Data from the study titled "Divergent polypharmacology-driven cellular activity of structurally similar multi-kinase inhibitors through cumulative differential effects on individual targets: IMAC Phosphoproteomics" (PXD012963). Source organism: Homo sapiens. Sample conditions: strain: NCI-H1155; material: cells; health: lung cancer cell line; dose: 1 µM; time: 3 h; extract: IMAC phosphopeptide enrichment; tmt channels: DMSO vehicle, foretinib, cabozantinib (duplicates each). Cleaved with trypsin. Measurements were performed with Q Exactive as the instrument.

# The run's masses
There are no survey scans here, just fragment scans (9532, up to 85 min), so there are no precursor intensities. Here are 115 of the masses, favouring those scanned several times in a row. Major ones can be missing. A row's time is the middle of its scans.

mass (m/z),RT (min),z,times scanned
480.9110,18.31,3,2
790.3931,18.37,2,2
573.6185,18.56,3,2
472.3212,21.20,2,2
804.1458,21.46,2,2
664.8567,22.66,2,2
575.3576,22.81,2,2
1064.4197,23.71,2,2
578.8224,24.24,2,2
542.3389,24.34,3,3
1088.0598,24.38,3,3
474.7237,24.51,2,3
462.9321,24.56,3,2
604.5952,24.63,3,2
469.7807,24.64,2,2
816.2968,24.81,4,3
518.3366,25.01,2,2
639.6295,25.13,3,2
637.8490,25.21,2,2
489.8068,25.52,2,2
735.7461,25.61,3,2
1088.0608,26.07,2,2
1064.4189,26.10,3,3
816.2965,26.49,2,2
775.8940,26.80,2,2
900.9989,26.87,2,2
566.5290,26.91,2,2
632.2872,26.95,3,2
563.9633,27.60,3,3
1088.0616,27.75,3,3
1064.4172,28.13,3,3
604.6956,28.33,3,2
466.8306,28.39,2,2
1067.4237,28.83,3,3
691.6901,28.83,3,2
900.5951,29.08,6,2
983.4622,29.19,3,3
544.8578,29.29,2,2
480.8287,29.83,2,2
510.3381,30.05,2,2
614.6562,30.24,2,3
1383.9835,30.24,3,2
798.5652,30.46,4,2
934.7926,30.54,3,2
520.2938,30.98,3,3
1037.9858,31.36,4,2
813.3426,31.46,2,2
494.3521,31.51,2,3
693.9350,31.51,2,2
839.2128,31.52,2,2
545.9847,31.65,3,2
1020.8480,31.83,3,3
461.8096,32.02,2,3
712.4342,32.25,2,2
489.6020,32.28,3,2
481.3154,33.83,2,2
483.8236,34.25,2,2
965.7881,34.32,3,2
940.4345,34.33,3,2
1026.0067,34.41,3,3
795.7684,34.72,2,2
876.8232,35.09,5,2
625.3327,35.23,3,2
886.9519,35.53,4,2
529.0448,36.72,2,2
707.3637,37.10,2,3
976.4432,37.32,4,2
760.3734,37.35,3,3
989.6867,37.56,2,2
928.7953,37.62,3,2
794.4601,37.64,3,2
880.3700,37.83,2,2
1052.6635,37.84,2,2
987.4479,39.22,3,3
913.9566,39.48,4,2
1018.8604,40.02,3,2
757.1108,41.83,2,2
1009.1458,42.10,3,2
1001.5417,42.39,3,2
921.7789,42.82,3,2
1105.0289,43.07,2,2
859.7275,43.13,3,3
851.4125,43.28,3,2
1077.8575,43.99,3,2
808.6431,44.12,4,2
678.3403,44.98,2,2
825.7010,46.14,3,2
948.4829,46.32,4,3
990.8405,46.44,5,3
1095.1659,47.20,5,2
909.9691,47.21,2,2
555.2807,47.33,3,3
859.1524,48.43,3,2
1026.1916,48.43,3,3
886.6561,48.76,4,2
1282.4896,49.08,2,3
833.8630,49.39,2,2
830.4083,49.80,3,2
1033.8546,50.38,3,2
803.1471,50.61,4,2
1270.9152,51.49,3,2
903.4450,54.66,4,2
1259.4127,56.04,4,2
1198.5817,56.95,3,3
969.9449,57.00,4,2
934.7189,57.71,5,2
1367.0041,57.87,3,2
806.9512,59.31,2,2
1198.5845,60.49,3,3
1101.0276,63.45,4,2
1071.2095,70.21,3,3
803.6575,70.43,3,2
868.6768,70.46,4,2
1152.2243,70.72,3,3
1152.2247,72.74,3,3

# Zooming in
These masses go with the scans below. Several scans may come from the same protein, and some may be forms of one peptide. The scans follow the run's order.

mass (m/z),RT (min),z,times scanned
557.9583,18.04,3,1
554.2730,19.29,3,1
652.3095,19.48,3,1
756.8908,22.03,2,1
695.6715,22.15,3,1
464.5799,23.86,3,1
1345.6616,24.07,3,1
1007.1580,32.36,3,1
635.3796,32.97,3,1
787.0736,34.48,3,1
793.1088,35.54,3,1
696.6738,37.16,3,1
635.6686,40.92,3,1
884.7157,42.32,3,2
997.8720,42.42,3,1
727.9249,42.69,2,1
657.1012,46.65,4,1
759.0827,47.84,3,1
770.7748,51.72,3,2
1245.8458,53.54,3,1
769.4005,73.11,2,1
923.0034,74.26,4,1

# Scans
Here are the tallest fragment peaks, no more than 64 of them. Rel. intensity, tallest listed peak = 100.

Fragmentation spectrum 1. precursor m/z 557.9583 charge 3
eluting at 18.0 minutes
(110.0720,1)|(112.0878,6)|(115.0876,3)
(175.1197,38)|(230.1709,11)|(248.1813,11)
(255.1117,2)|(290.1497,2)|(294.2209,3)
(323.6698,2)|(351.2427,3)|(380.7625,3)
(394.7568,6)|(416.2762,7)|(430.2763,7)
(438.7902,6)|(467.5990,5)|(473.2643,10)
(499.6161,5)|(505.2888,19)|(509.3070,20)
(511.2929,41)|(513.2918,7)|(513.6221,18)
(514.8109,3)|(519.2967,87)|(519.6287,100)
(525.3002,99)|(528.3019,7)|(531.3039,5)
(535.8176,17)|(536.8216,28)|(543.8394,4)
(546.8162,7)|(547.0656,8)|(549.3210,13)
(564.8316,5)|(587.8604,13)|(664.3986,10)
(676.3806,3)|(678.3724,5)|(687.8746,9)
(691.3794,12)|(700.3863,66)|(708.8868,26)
Interpreted peaks: [(175.1197, "y1"), (290.1497, "y2"), (323.6698, "y5 2+"), (294.2209, "b1 2+"), (351.2427, "b2 2+"), (394.7568, "b3 2+"), (430.2763, "b4 2+"), (564.8316, "b7-H3PO4 2+"), (700.3863, "b9-H3PO4 2+"), (525.3002, "p-H3PO4 3+"), (112.0878, "imm. R-NH3"), (230.1709, "tag ion")]
Best match: (+229.16)-K(+229.16)NSAS(+79.97)AERDR (firm, 98%)

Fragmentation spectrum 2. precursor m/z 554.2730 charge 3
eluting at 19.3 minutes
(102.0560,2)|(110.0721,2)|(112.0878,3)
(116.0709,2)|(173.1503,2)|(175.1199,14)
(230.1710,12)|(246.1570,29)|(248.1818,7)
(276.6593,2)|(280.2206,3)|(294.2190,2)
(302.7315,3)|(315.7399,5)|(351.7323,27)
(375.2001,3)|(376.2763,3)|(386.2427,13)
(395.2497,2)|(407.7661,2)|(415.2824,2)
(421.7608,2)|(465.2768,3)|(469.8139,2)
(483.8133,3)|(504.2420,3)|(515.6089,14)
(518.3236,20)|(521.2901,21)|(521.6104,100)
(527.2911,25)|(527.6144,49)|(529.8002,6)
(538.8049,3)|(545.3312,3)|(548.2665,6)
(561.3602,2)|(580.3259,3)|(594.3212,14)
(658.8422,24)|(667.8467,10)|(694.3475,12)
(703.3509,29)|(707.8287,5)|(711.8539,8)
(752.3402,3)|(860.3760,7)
Interpreted peaks: [(175.1199, "y1"), (246.1570, "y2"), (375.2001, "y3"), (504.2420, "y4"), (294.2190, "b1 2+"), (351.7323, "b2 2+"), (707.8287, "b8 2+"), (860.3760, "y8-H3PO4"), (386.2427, "b3-H3PO4 2+"), (421.7608, "b4-H3PO4 2+"), (465.2768, "b5-H3PO4 2+"), (529.8002, "b6-H3PO4 2+"), (594.3212, "b7-H3PO4 2+"), (658.8422, "b8-H3PO4 2+"), (548.2665, "p-NH3 3+"), (102.0560, "imm. E"), (112.0878, "imm. R-NH3"), (230.1710, "tag ion")]
Best match: (+229.16)-K(+229.16)DS(+79.97)ASEEEAR with an M+1 precursor (fair, 75%); alternatively (+229.16)-K(+229.16)DSAS(+79.97)EEEAR with an M+1 precursor (speculative, 20%)
Positional isomers that this scan does not fully resolve.

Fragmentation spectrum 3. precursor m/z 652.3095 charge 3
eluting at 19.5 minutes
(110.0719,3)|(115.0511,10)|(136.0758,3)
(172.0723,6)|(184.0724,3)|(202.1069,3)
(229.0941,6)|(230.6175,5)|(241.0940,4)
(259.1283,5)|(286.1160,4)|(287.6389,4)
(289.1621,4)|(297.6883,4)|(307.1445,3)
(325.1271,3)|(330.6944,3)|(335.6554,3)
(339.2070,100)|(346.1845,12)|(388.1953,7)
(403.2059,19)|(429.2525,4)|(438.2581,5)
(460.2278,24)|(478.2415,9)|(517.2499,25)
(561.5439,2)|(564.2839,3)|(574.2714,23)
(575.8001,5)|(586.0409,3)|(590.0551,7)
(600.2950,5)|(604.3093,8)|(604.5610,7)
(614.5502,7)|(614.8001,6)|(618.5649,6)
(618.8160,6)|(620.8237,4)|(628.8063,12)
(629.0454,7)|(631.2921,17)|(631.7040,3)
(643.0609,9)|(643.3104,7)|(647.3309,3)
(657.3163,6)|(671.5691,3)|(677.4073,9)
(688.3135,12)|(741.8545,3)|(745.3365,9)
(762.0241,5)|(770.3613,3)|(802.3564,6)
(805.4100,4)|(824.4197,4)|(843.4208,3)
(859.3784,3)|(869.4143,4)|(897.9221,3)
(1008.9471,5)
Interpreted peaks: no assignments
Best match: no peptide assigned

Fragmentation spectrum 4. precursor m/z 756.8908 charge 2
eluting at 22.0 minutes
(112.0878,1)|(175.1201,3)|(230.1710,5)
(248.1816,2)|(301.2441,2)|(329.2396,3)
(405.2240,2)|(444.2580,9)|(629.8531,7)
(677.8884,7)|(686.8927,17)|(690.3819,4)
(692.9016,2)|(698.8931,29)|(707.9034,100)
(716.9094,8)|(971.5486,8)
Interpreted peaks: [(175.1201, "y1"), (329.2396, "b1"), (971.5486, "b7"), (444.2580, "y4-H3PO4"), (301.2441, "a1"), (707.9034, "p-H3PO4 2+"), (112.0878, "imm. R-NH3"), (230.1710, "tag ion")]
Best match: (+229.16)-VLSNRGDS(+79.97)LSR (tentative, 50%); alternatively (+229.16)-VLSNRGDSLS(+79.97)R (speculative, 35%)
Positional isomers that this scan does not fully resolve.

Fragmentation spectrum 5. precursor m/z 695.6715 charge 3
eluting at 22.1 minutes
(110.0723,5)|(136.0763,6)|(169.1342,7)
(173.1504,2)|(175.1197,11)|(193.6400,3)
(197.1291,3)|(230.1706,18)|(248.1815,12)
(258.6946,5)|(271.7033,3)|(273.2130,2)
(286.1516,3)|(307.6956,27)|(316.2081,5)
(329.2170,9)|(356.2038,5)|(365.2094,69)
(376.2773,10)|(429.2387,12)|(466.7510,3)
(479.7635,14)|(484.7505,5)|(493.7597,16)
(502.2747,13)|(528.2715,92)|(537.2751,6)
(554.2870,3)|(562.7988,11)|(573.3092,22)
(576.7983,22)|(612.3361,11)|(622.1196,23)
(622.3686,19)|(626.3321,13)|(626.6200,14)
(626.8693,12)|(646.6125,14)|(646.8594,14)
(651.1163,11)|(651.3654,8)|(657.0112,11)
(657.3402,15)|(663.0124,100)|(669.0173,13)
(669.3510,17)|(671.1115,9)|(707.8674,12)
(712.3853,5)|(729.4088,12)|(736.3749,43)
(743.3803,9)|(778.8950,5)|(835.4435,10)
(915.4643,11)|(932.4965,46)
Interpreted peaks: [(175.1197, "y1"), (502.2747, "y4"), (573.3092, "y5"), (736.3749, "y6"), (835.4435, "y7"), (932.4965, "y8"), (466.7510, "y8 2+"), (193.6400, "b1 2+"), (307.6956, "b3 2+"), (729.4088, "b4"), (365.2094, "b4 2+"), (429.2387, "b5 2+"), (493.7597, "b6 2+"), (286.1516, "y2-NH3"), (915.4643, "y8-NH3"), (712.3853, "b4-NH3"), (356.2038, "b4-H2O 2+"), (484.7505, "b6-H2O 2+"), (528.2715, "b7-H3PO4 2+"), (576.7983, "b8-H3PO4 2+"), (626.3321, "b9-H3PO4 2+"), (707.8674, "b10-H3PO4 2+"), (743.3803, "b11-H3PO4 2+"), (778.8950, "b12-H3PO4 2+"), (663.0124, "p-H3PO4 3+"), (169.1342, "internal-PV-CO"), (197.1291, "internal-PV"), (136.0763, "imm. Y"), (230.1706, "tag ion")]
Best match: (+229.16)-RLDDQES(+79.97)PVYAAQQR (firm, 99%)

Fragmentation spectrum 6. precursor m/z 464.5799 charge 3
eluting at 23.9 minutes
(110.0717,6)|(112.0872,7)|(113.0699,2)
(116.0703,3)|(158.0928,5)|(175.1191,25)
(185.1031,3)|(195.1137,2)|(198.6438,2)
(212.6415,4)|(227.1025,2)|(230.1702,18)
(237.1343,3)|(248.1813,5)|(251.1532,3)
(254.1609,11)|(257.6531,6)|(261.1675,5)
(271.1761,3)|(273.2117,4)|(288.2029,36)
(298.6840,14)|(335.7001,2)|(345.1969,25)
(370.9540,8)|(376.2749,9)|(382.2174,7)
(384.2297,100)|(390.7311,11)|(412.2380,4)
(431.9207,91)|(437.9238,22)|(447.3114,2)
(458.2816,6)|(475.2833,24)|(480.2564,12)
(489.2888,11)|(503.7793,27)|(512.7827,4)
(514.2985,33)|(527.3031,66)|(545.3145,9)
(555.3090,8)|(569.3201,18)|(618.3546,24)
Interpreted peaks: [(175.1191, "y1"), (288.2029, "y2"), (514.2985, "y4"), (257.6531, "y4 2+"), (335.7001, "y5 2+"), (384.2297, "y6 2+"), (345.1969, "b1"), (458.2816, "b2"), (158.0928, "y1-NH3"), (271.1761, "y2-NH3"), (475.2833, "y8-H3PO4 2+"), (527.3031, "b3-H3PO4"), (390.7311, "b5-H3PO4 2+"), (503.7793, "b7-H3PO4 2+"), (431.9207, "p-H3PO4 3+"), (227.1025, "internal-PE"), (254.1609, "internal-PR"), (480.2564, "internal-PRPE"), (112.0872, "imm. R-NH3"), (230.1702, "tag ion")]
Best match: (+229.16)-DLS(+79.97)PRPELR (firm, 99%)

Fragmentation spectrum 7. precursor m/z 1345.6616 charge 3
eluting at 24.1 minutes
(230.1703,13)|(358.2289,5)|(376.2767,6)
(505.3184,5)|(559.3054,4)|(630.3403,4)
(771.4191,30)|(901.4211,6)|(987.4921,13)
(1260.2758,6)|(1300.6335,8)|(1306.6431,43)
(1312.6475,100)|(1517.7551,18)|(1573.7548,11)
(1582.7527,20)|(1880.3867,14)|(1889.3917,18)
Interpreted peaks: [(376.2767, "y1"), (505.3184, "y2"), (771.4191, "y4"), (987.4921, "y6"), (358.2289, "b1"), (559.3054, "b3"), (630.3403, "b4"), (901.4211, "b7-H3PO4"), (230.1703, "tag ion")]
Best match: (+229.16)-QSNAS(+79.97)SDVEVEEK(+229.16)ETSVSK(+229.16)EDTDHEEK(+229.16) with an M+2 precursor (speculative, 35%); alternatively (+229.16)-QSNASS(+79.97)DVEVEEK(+229.16)ETSVSK(+229.16)EDTDHEEK(+229.16) with an M+2 precursor (speculative, 35%); alternatively (+229.16)-QSNASSDVEVEEK(+229.16)ETS(+79.97)VSK(+229.16)EDTDHEEK(+229.16) with an M+2 precursor (speculative, 5%); alternatively (+229.16)-QSNASSDVEVEEK(+229.16)ETSVS(+79.97)K(+229.16)EDTDHEEK(+229.16) with an M+2 precursor (speculative, 5%)
Positional isomers that this scan does not fully resolve.

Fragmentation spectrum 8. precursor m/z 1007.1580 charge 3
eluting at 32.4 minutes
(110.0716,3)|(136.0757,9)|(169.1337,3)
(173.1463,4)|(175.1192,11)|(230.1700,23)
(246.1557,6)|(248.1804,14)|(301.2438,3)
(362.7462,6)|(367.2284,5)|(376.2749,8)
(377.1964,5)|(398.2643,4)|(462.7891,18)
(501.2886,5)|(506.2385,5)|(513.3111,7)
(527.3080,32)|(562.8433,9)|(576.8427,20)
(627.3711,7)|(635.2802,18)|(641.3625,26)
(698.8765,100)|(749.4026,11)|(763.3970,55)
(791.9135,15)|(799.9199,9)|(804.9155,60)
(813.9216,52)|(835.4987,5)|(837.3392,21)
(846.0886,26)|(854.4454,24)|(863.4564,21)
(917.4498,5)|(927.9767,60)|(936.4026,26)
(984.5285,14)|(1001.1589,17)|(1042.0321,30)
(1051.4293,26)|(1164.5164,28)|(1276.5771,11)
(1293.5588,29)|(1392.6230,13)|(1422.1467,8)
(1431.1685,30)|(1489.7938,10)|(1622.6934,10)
Interpreted peaks: [(175.1192, "y1"), (246.1557, "y2"), (377.1964, "y3"), (506.2385, "y4"), (635.2802, "y5"), (837.3392, "y7"), (936.4026, "y8"), (1051.4293, "y9"), (1164.5164, "y10"), (1293.5588, "y11"), (1392.6230, "y12"), (367.2284, "b1"), (362.7462, "b2 2+"), (398.2643, "b3 2+"), (462.7891, "b4 2+"), (527.3080, "b5 2+"), (576.8427, "b6 2+"), (641.3625, "b7 2+"), (698.8765, "b8 2+"), (763.3970, "b9 2+"), (813.9216, "b10 2+"), (863.4564, "b11 2+"), (927.9767, "b12 2+"), (1042.0321, "b14 2+"), (804.9155, "b10-H2O 2+"), (854.4454, "b11-H2O 2+"), (110.0716, "imm. H"), (230.1700, "tag ion")]
Best match: (+229.16)-HK(+229.16)AEEVEDETVELDVSDEEMAR with an M+1 precursor (firm, 99%)

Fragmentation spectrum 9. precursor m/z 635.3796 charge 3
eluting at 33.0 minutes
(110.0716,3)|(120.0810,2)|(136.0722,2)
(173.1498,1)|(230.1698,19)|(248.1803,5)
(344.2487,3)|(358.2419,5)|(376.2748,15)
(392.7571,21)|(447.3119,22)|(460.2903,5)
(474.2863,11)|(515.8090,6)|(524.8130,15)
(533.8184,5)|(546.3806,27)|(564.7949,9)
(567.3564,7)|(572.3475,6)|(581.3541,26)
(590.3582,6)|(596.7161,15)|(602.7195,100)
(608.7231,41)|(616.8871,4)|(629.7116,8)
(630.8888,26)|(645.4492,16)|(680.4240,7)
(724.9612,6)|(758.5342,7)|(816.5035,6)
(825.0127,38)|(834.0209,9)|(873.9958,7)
Interpreted peaks: [(376.2748, "y1"), (447.3119, "y2"), (546.3806, "y3"), (645.4492, "y4"), (758.5342, "y5"), (724.9612, "y9-H3PO4 2+"), (392.7571, "b3-H3PO4 2+"), (474.2863, "b4-H3PO4 2+"), (524.8130, "b5-H3PO4 2+"), (564.7949, "b5-H2O 2+"), (581.3541, "b6-H3PO4 2+"), (630.8888, "b7-H3PO4 2+"), (680.4240, "b8-H3PO4 2+"), (602.7195, "p-H3PO4 3+"), (230.1698, "tag ion")]
Best match: (+229.16)-QK(+229.16)S(+79.97)YTLVVAK(+229.16) (firm, 98%)

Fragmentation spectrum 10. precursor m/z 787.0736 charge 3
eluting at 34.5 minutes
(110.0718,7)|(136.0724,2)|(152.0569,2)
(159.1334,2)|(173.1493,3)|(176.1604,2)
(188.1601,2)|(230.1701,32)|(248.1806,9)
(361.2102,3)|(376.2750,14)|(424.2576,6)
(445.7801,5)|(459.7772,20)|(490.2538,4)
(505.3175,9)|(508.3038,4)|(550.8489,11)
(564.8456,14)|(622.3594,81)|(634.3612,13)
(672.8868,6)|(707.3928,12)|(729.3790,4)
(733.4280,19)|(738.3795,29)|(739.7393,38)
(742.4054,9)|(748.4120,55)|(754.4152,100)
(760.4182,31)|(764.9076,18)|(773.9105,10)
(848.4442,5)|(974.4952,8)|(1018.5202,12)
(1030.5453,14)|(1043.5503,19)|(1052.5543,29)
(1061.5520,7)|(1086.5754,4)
Interpreted peaks: [(376.2750, "y1"), (505.3175, "y2"), (634.3612, "y3"), (733.4280, "y4"), (361.2102, "b1"), (490.2538, "b2"), (424.2576, "b3 2+"), (459.7772, "b4 2+"), (508.3038, "b5 2+"), (564.8456, "b6 2+"), (622.3594, "b7 2+"), (672.8868, "b8 2+"), (1018.5202, "y7-H3PO4"), (707.3928, "b9-H3PO4 2+"), (764.9076, "b10-H3PO4 2+"), (754.4152, "p-H3PO4 3+"), (230.1701, "tag ion")]
Best match: (+229.16)-MEK(+229.16)APIDTS(+79.97)DVEEK(+229.16) (good, 95%); alternatively (+229.16)-MEK(+229.16)APIDT(+79.97)SDVEEK(+229.16) (speculative, 5%)
Positional isomers that this scan does not fully resolve.

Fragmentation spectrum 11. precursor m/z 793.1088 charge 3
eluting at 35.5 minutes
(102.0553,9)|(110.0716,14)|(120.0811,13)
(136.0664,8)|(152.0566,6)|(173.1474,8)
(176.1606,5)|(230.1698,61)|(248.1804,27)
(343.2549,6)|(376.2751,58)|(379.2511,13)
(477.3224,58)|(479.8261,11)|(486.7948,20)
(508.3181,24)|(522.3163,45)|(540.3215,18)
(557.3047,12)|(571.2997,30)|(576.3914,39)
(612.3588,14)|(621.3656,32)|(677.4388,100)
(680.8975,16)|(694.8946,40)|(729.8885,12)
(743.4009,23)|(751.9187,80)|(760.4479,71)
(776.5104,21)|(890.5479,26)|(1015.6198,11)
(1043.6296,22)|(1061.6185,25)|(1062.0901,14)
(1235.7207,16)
Interpreted peaks: [(376.2751, "y1"), (477.3224, "y2"), (576.3914, "y3"), (677.4388, "y4"), (776.5104, "y5"), (890.5479, "y6"), (1235.7207, "y9"), (571.2997, "b7 2+"), (379.2511, "b3-H3PO4 2+"), (486.7948, "b6-H3PO4 2+"), (1043.6296, "b7-H3PO4"), (522.3163, "b7-H3PO4 2+"), (621.3656, "b9-H3PO4 2+"), (694.8946, "b10-H3PO4 2+"), (751.9187, "b11-H3PO4 2+"), (120.0811, "imm. F"), (230.1698, "tag ion")]
Best match: (+229.16)-TK(+229.16)S(+79.97)TGGAPTFNVTVTK(+229.16) with an M+1 precursor (tentative, 55%); alternatively (+229.16)-T(+79.97)K(+229.16)STGGAPTFNVTVTK(+229.16) with an M+1 precursor (tentative, 40%)
Positional isomers that this scan does not fully resolve.

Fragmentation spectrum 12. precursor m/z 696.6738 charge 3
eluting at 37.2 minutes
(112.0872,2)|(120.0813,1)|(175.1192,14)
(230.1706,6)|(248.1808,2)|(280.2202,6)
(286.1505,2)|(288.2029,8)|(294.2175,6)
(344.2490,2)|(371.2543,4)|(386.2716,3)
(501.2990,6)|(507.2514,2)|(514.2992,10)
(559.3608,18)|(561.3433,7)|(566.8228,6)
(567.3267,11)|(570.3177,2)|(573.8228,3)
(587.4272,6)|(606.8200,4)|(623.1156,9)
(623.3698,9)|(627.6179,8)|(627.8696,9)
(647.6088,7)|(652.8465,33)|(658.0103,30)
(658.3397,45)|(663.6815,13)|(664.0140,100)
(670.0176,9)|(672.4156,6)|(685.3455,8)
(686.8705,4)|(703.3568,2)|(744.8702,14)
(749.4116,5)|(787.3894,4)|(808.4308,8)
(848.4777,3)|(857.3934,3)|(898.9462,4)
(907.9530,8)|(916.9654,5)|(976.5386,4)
Interpreted peaks: [(175.1192, "y1"), (749.4116, "y5"), (848.4777, "y6"), (976.5386, "y7"), (566.8228, "y8 2+"), (652.8465, "y10 2+"), (386.2716, "b1"), (501.2990, "b2"), (286.1505, "y2-NH3"), (744.8702, "y12-H3PO4 2+"), (570.3177, "b3-H3PO4"), (685.3455, "b4-H3PO4"), (857.3934, "b6-H3PO4"), (507.2514, "b7-H3PO4 2+"), (787.3894, "b11-H3PO4 2+"), (907.9530, "b13-H3PO4 2+"), (663.6815, "p-H3PO4 3+"), (112.0872, "imm. R-NH3"), (120.0813, "imm. F"), (230.1706, "tag ion"), (567.3267, "y8 2+ 13C"), (664.0140, "p-H3PO4 3+ 13C")]
Best match: (+229.16)-RDS(+79.97)DGDRQVWFLQR with an M+1 precursor (firm, 99%)

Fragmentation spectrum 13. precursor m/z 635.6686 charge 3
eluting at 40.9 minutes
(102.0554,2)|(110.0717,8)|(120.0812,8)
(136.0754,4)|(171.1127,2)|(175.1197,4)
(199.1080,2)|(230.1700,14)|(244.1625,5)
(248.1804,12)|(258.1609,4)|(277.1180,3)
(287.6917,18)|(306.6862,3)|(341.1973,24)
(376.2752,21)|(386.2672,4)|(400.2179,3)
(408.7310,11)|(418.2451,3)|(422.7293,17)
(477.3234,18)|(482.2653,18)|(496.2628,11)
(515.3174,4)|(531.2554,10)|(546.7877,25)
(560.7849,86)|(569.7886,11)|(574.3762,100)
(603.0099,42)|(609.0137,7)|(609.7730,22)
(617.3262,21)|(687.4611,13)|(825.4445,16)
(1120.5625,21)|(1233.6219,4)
Interpreted peaks: [(376.2752, "y1"), (477.3234, "y2"), (574.3762, "y3"), (287.6917, "y3 2+"), (687.4611, "y4"), (386.2672, "b1"), (515.3174, "b2"), (258.1609, "b2 2+"), (306.6862, "b3 2+"), (609.7730, "b7 2+"), (341.1973, "b4-H3PO4 2+"), (422.7293, "b5-H3PO4 2+"), (496.2628, "b6-H3PO4 2+"), (1120.5625, "b7-H3PO4"), (560.7849, "b7-H3PO4 2+"), (617.3262, "b8-H3PO4 2+"), (603.0099, "p-H3PO4 3+"), (171.1127, "internal-PT-CO"), (199.1080, "internal-PT"), (277.1180, "internal-FE"), (102.0554, "imm. E"), (120.0812, "imm. F"), (136.0754, "imm. Y"), (230.1700, "tag ion")]
Best match: (+229.16)-REPS(+79.97)YFEIPTK(+229.16) (firm, 99%)

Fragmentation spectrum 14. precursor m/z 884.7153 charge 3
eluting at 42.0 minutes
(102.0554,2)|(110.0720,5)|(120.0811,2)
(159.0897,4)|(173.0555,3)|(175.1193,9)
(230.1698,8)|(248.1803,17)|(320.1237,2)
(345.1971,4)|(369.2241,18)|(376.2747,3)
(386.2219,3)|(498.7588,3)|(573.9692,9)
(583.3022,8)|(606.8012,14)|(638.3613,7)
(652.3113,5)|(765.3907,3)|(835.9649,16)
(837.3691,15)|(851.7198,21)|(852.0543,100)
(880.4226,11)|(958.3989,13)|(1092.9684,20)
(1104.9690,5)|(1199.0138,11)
Interpreted peaks: [(175.1193, "y1"), (369.2241, "y3"), (345.1971, "b1"), (652.3113, "b4"), (765.3907, "b5"), (880.4226, "b6"), (958.3989, "b14 2+"), (638.3613, "y6-H3PO4"), (498.7588, "y9-H3PO4 2+"), (606.8012, "y11-H3PO4 2+"), (837.3691, "y14-H3PO4 2+"), (1092.9684, "b17-H3PO4 2+"), (851.7198, "p-H3PO4 3+"), (102.0554, "imm. E"), (159.0897, "imm. W"), (230.1698, "tag ion"), (852.0543, "p-H3PO4 3+ 13C")]
Best match: (+229.16)-DSGYIDC(+57.02)WDSERSDSLS(+79.97)PPR with an M+1 precursor (good, 85%)

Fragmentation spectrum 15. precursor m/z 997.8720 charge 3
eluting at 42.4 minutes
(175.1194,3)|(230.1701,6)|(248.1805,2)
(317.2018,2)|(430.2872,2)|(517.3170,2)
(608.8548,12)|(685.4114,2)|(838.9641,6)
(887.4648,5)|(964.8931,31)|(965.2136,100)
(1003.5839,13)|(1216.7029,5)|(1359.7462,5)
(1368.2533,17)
Interpreted peaks: [(175.1194, "y1"), (1216.7029, "y9"), (608.8548, "y9 2+"), (1003.5839, "y14 2+"), (317.2018, "b1"), (430.2872, "b2"), (517.3170, "b3"), (685.4114, "b5-H3PO4"), (887.4648, "b7-H3PO4"), (838.9641, "b12-H3PO4 2+"), (1359.7462, "b20-H3PO4 2+"), (230.1701, "tag ion")]
Best match: (+229.16)-SLSVS(+79.97)SDFLGK(+229.16)DK(+229.16)PVSC(+57.02)GLAR with an M+1 precursor (tentative, 60%); alternatively (+229.16)-SLSVSS(+79.97)DFLGK(+229.16)DK(+229.16)PVSC(+57.02)GLAR with an M+1 precursor (speculative, 25%)
Positional isomers that this scan does not fully resolve.

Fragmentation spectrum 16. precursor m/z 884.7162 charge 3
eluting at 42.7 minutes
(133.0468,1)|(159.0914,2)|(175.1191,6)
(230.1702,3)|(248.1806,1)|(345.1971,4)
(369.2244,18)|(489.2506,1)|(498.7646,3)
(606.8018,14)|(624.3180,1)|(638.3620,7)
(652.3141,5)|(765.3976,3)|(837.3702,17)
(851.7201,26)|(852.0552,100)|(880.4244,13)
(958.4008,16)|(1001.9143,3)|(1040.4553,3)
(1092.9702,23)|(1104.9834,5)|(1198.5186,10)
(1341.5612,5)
Interpreted peaks: [(175.1191, "y1"), (369.2244, "y3"), (345.1971, "b1"), (489.2506, "b3"), (652.3141, "b4"), (765.3976, "b5"), (880.4244, "b6"), (1040.4553, "b7"), (1341.5612, "b9"), (958.4008, "b14 2+"), (1001.9143, "b15 2+"), (638.3620, "y6-H3PO4"), (498.7646, "y9-H3PO4 2+"), (606.8018, "y11-H3PO4 2+"), (837.3702, "y14-H3PO4 2+"), (1104.9834, "y19-H3PO4 2+"), (1092.9702, "b17-H3PO4 2+"), (624.3180, "a4"), (851.7201, "p-H3PO4 3+"), (159.0914, "imm. W"), (230.1702, "tag ion"), (852.0552, "p-H3PO4 3+ 13C")]
Best match: (+229.16)-DSGYIDC(+57.02)WDSERSDSLS(+79.97)PPR with an M+1 precursor (firm, 98%)

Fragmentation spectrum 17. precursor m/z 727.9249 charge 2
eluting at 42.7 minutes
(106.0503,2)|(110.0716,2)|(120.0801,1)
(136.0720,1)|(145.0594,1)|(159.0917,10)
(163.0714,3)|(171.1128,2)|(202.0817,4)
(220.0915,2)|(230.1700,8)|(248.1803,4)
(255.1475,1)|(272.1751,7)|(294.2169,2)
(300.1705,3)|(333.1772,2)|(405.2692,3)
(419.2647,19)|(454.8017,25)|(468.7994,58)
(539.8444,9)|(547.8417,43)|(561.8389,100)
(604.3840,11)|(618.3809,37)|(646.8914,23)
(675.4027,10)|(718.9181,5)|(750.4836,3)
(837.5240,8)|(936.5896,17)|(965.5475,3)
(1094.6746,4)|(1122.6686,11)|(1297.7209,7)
Interpreted peaks: [(106.0503, "y1"), (163.0714, "y2"), (220.0915, "y3"), (333.1772, "y4"), (750.4836, "b2"), (837.5240, "b3"), (936.5896, "b4"), (468.7994, "b4 2+"), (1122.6686, "b5"), (561.8389, "b5 2+"), (618.3809, "b6 2+"), (646.8914, "b7 2+"), (675.4027, "b8 2+"), (145.0594, "y2-H2O"), (202.0817, "y3-H2O"), (1094.6746, "a5"), (718.9181, "p-H2O 2+"), (171.1128, "internal-IG"), (272.1751, "internal-WI-CO"), (300.1705, "internal-WI"), (159.0917, "imm. W"), (230.1700, "tag ion")]
Best match: (+229.16)-K(+229.16)YSVWIGGS (firm, 99%)

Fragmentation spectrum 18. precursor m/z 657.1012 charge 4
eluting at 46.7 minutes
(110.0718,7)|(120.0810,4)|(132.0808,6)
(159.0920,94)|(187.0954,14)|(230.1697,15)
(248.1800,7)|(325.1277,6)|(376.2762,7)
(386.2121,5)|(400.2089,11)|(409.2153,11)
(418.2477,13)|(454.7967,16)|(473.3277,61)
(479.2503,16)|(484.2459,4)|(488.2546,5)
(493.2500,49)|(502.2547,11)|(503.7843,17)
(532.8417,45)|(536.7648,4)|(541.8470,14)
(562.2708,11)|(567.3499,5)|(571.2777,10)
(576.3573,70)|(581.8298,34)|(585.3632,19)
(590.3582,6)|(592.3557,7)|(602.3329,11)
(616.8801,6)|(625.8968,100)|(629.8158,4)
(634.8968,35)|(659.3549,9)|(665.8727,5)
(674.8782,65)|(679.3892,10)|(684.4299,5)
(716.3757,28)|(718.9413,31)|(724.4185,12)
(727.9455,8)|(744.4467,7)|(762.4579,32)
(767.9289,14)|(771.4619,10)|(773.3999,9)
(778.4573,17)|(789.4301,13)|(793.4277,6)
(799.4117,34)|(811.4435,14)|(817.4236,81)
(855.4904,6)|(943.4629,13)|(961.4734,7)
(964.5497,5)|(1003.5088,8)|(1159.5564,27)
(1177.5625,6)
Interpreted peaks: [(376.2762, "y1"), (473.3277, "y2"), (503.7843, "y6 2+"), (581.8298, "y8 2+"), (674.8782, "y10 2+"), (724.4185, "y11 2+"), (767.9289, "y12 2+"), (811.4435, "y13 2+"), (418.2477, "b2"), (602.3329, "b4"), (659.3549, "b5"), (716.3757, "b6"), (817.4236, "b7"), (1003.5088, "b8"), (1177.5625, "b10"), (454.7967, "y6-H3PO4 2+"), (532.8417, "y8-H3PO4 2+"), (576.3573, "y9-H3PO4 2+"), (625.8968, "y10-H3PO4 2+"), (665.8727, "y10-H2O 2+"), (718.9413, "y12-H3PO4 2+"), (762.4579, "y13-H3PO4 2+"), (855.4904, "y14-H3PO4 2+"), (799.4117, "b7-H2O"), (1159.5564, "b10-H2O"), (789.4301, "a7"), (159.0920, "imm. W"), (230.1697, "tag ion")]
Best match: (+229.16)-TSPSGGTWSSVVSGVPRLS(+79.97)PK(+229.16) with an M+1 precursor (firm, 99%)

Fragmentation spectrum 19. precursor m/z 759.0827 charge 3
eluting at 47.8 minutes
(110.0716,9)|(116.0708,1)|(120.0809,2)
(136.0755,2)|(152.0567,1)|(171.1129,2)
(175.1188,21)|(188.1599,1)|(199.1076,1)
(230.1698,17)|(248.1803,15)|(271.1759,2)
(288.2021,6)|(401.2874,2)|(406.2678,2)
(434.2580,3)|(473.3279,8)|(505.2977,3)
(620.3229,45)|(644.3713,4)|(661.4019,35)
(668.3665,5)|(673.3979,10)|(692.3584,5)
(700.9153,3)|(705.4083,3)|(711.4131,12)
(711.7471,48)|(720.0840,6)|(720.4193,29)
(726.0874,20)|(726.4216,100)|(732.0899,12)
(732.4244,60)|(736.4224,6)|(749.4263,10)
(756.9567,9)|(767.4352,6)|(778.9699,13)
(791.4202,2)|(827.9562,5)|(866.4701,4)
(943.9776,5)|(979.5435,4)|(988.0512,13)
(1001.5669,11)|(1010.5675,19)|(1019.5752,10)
Interpreted peaks: [(175.1188, "y1"), (288.2021, "y2"), (401.2874, "y3"), (661.4019, "y5"), (827.9562, "y12 2+"), (434.2580, "b2"), (505.2977, "b3"), (620.3229, "b4"), (673.3979, "b9 2+"), (271.1759, "y2-NH3"), (644.3713, "y5-NH3"), (778.9699, "y12-H3PO4 2+"), (1001.5669, "b15-H3PO4 2+"), (406.2678, "a2"), (726.0874, "p-H3PO4 3+"), (120.0809, "imm. F"), (136.0755, "imm. Y"), (230.1698, "tag ion"), (726.4216, "p-H3PO4 3+ 13C")]
Best match: (+229.16)-GFADIPTGK(+229.16)TS(+79.97)PYILR with an M+1 precursor (good, 90%); alternatively (+229.16)-GFADIPTGK(+229.16)T(+79.97)SPYILR with an M+1 precursor (speculative, 5%)
Positional isomers that this scan does not fully resolve.

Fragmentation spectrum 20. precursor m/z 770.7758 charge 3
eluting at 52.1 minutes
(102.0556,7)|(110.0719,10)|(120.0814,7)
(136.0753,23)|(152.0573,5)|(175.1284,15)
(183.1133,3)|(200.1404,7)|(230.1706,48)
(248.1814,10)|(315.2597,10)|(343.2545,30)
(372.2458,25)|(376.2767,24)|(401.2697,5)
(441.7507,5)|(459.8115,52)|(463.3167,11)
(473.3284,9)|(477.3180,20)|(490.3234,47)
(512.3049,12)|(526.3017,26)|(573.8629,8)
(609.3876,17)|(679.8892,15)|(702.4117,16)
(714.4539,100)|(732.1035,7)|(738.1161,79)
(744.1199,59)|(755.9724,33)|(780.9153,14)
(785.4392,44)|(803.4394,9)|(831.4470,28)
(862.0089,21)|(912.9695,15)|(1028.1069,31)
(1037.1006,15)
Interpreted peaks: [(376.2767, "y1"), (459.8115, "y4 2+"), (573.8629, "y6 2+"), (609.3876, "y7 2+"), (714.4539, "y9 2+"), (343.2545, "b1"), (490.3234, "b2"), (755.9724, "y10-H3PO4 2+"), (862.0089, "y12-H3PO4 2+"), (785.4392, "b5-H3PO4"), (315.2597, "a1"), (738.1161, "p-H3PO4 3+"), (120.0814, "imm. F"), (230.1706, "tag ion")]
Best match: (+229.16)-LFPDT(+79.97)PLALDANK(+229.16)K(+229.16) (firm, 99%)

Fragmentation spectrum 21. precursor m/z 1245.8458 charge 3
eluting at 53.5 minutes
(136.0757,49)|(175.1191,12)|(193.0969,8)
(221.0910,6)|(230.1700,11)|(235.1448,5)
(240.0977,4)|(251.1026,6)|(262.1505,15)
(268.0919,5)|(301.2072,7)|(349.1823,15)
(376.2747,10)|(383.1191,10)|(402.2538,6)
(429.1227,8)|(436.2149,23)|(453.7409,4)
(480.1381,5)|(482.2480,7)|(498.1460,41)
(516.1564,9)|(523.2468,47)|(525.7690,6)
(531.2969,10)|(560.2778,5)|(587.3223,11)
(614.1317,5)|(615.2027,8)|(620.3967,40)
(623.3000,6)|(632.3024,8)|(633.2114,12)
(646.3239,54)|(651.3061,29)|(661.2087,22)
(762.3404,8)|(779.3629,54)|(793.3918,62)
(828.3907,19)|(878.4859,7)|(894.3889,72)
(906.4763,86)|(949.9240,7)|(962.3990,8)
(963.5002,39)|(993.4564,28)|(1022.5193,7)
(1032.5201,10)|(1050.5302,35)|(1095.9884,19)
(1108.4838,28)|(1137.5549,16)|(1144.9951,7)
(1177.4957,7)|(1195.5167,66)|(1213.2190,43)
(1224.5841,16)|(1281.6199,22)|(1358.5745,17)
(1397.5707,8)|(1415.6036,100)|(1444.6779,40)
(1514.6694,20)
Interpreted peaks: [(175.1191, "y1"), (262.1505, "y2"), (349.1823, "y3"), (436.2149, "y4"), (523.2468, "y5"), (651.3061, "y6"), (779.3629, "y7"), (894.3889, "y8"), (993.4564, "y9"), (1108.4838, "y10"), (1195.5167, "y11"), (1358.5745, "y12"), (1415.6036, "y13"), (1514.6694, "y14"), (301.2072, "b1"), (402.2538, "b2"), (531.2969, "b3"), (646.3239, "b4"), (793.3918, "b5"), (906.4763, "b6"), (963.5002, "b7"), (1050.5302, "b8"), (1137.5549, "b9"), (1224.5841, "b10"), (1281.6199, "b11"), (1444.6779, "b12"), (762.3404, "y7-NH3"), (1177.4957, "y11-H2O"), (1032.5201, "b8-H2O"), (878.4859, "a6"), (193.0969, "internal-GY-CO"), (221.0910, "internal-GY"), (251.1026, "internal-YS"), (136.0757, "imm. Y"), (230.1700, "tag ion")]
Best match: (+229.16)-ATEDFLGSSSGYSS(+79.97)EDDYVGYSDVDQQSSSSR with an M+1 precursor (fair, 70%); alternatively (+229.16)-ATEDFLGSSSGYS(+79.97)SEDDYVGYSDVDQQSSSSR with an M+1 precursor (speculative, 25%)
Positional isomers that this scan does not fully resolve.

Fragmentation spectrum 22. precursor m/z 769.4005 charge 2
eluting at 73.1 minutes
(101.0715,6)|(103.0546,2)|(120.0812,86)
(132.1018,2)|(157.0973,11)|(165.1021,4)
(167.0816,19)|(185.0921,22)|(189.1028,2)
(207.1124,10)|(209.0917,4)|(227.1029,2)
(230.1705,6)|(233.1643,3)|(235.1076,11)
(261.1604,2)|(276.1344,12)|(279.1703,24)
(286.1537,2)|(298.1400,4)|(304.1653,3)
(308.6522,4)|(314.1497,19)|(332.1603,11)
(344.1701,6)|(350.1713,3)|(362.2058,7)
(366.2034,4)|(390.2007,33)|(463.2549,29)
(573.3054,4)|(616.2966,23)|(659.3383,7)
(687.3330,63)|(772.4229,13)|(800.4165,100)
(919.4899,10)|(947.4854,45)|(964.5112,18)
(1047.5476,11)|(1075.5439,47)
Interpreted peaks: [(132.1018, "y1"), (279.1703, "y2"), (366.2034, "y3"), (463.2549, "y4"), (390.2007, "b1"), (616.2966, "b3"), (687.3330, "b4"), (800.4165, "b5"), (947.4854, "b6"), (1075.5439, "b7"), (261.1604, "y2-H2O"), (573.3054, "y5-H2O"), (362.2058, "a1"), (659.3383, "a4"), (772.4229, "a5"), (919.4899, "a6"), (1047.5476, "a7"), (157.0973, "internal-PS-CO"), (167.0816, "internal-PS-H2O"), (185.0921, "internal-PS"), (207.1124, "internal-SF-CO"), (209.0917, "internal-PE-H2O"), (227.1029, "internal-PE"), (235.1076, "internal-SF"), (276.1344, "internal-FQ"), (298.1400, "internal-PEA"), (314.1497, "internal-PSF-H2O"), (332.1603, "internal-PSF"), (101.0715, "imm. Q"), (120.0812, "imm. F"), (230.1705, "tag ion")]
Best match: (+229.16)-C(+57.02)PEALFQPSFL (fair, 75%); alternatively (+229.16)-C(+57.02)PEAIFQPSFL (speculative, 25%)
These differ only by I and L, which have the same mass.

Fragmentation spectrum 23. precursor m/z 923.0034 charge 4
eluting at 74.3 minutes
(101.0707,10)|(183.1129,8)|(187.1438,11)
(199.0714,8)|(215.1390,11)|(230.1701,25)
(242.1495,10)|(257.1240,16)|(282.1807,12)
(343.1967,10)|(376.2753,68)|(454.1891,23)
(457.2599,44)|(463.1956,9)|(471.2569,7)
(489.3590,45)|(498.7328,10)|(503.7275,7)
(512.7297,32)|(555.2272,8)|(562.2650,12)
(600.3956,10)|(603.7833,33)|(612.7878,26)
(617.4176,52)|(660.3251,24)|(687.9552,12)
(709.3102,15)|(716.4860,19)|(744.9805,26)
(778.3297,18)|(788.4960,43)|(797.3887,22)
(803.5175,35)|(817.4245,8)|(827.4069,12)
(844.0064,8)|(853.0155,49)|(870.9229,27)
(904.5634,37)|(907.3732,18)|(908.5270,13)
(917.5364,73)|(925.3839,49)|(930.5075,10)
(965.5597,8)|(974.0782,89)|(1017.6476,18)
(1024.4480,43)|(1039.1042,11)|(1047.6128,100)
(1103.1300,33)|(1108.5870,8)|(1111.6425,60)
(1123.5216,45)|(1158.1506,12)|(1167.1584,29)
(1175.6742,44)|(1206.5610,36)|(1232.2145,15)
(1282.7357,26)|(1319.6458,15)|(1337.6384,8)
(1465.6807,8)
Interpreted peaks: [(376.2753, "y1"), (489.3590, "y2"), (617.4176, "y3"), (716.4860, "y4"), (803.5175, "y5"), (904.5634, "y6"), (1017.6476, "y7"), (687.9552, "y8 2+"), (744.9805, "y9 2+"), (788.4960, "y10 2+"), (853.0155, "y11 2+"), (917.5364, "y12 2+"), (974.0782, "y13 2+"), (1047.6128, "y14 2+"), (1111.6425, "y15 2+"), (1175.6742, "y16 2+"), (1232.2145, "y17 2+"), (1282.7357, "y18 2+"), (709.3102, "b5"), (925.3839, "b7"), (1024.4480, "b8"), (1123.5216, "b9"), (600.3956, "y3-NH3"), (844.0064, "y11-H2O 2+"), (908.5270, "y12-H2O 2+"), (965.5597, "y13-NH3 2+"), (1039.1042, "y14-NH3 2+"), (1103.1300, "y15-NH3 2+"), (1167.1584, "y16-NH3 2+"), (457.2599, "b3-H3PO4"), (778.3297, "b6-H2O"), (827.4069, "b7-H3PO4"), (907.3732, "b7-H2O"), (1206.5610, "b10-H2O"), (1319.6458, "b11-H2O"), (187.1438, "internal-TL-CO"), (215.1390, "internal-TL"), (242.1495, "internal-LQ"), (257.1240, "internal-QQ"), (343.1967, "internal-TLQ"), (471.2569, "internal-TLQQ"), (101.0707, "imm. Q"), (230.1701, "tag ion")]
Best match: (+229.16)-TGS(+79.97)PGSEVVTLQQFLEESNK(+229.16)LTSVQIK(+229.16) with an M+2 precursor (good, 90%); alternatively (+229.16)-T(+79.97)GSPGSEVVTLQQFLEESNK(+229.16)LTSVQIK(+229.16) with an M+2 precursor (speculative, 5%)
Positional isomers that this scan does not fully resolve.

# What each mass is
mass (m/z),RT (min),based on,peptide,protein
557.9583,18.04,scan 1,(+229.16)-K(+229.16)NSAS(+79.97)AERDR,RBM15
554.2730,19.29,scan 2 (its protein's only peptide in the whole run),(+229.16)-K(+229.16)DS(+79.97)ASEEEAR with an M+1 precursor (site uncertain),LYAR (rests on one peptide)
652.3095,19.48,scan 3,unassigned,-
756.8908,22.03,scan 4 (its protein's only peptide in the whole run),(+229.16)-VLSNRGDS(+79.97)LSR (site uncertain),TRIP10 (rests on one peptide)
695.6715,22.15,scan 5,(+229.16)-RLDDQES(+79.97)PVYAAQQR,SIN3A
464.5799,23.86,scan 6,(+229.16)-DLS(+79.97)PRPELR,PDE4C
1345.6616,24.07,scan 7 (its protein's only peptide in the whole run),(+229.16)-QSNAS(+79.97)SDVEVEEK(+229.16)ETSVSK(+229.16)EDTDHEEK(+229.16) with an M+2 precursor (site uncertain),PSIP1 (rests on one peptide)
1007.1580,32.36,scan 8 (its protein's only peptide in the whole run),(+229.16)-HK(+229.16)AEEVEDETVELDVSDEEMAR with an M+1 precursor,MPHOSPH6 (rests on one peptide)
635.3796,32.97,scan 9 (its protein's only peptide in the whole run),(+229.16)-QK(+229.16)S(+79.97)YTLVVAK(+229.16),EPB41L2 (rests on one peptide)
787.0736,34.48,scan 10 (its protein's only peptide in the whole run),(+229.16)-MEK(+229.16)APIDTS(+79.97)DVEEK(+229.16) (site uncertain),EXOSC9 (rests on one peptide)
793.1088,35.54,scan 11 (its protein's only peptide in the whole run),(+229.16)-TK(+229.16)S(+79.97)TGGAPTFNVTVTK(+229.16) with an M+1 precursor (site uncertain),PFN1 (rests on one peptide)
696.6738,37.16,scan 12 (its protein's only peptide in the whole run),(+229.16)-RDS(+79.97)DGDRQVWFLQR with an M+1 precursor,VWA5B2 (rests on one peptide)
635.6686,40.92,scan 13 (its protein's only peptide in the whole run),(+229.16)-REPS(+79.97)YFEIPTK(+229.16),CEP170 (or a close relative) (rests on one peptide)
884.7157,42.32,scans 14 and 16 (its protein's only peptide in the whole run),(+229.16)-DSGYIDC(+57.02)WDSERSDSLS(+79.97)PPR with an M+1 precursor,LIMCH1 (rests on one peptide)
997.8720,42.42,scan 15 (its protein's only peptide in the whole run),(+229.16)-SLSVS(+79.97)SDFLGK(+229.16)DK(+229.16)PVSC(+57.02)GLAR with an M+1 precursor (site uncertain),CCDC88A (rests on one peptide)
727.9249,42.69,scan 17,(+229.16)-K(+229.16)YSVWIGGS,ACTB (or a close relative)
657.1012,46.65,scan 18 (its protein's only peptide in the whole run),(+229.16)-TSPSGGTWSSVVSGVPRLS(+79.97)PK(+229.16) with an M+1 precursor,ATXN2 (rests on one peptide)
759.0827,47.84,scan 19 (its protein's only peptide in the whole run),(+229.16)-GFADIPTGK(+229.16)TS(+79.97)PYILR with an M+1 precursor (site uncertain),CENPF (rests on one peptide)
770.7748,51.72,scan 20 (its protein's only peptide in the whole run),(+229.16)-LFPDT(+79.97)PLALDANK(+229.16)K(+229.16),ILF3 (rests on one peptide)
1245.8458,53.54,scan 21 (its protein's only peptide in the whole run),(+229.16)-ATEDFLGSSSGYSS(+79.97)EDDYVGYSDVDQQSSSSR with an M+1 precursor (site uncertain),SUN2 (rests on one peptide)
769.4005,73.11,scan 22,(+229.16)-C(+57.02)PEALFQPSFL (I or L uncertain),ACTB (or a close relative)
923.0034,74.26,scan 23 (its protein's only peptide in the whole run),(+229.16)-TGS(+79.97)PGSEVVTLQQFLEESNK(+229.16)LTSVQIK(+229.16) with an M+2 precursor (site uncertain),CCDC88A (rests on one peptide)

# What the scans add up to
- Scans 15 and 23: 2 peptides of Girdin (CCDC88A, Q3V6T2). These scans cover residues 1673-1699 and 1713-1733 of its 1871 residues.
- Scans 17 and 22: 2 peptides of Actin, cytoplasmic 1 (ACTB, P60709). These scans cover residues 257-267 and 336-344 of its 375 residues. Each could also come from a close relative.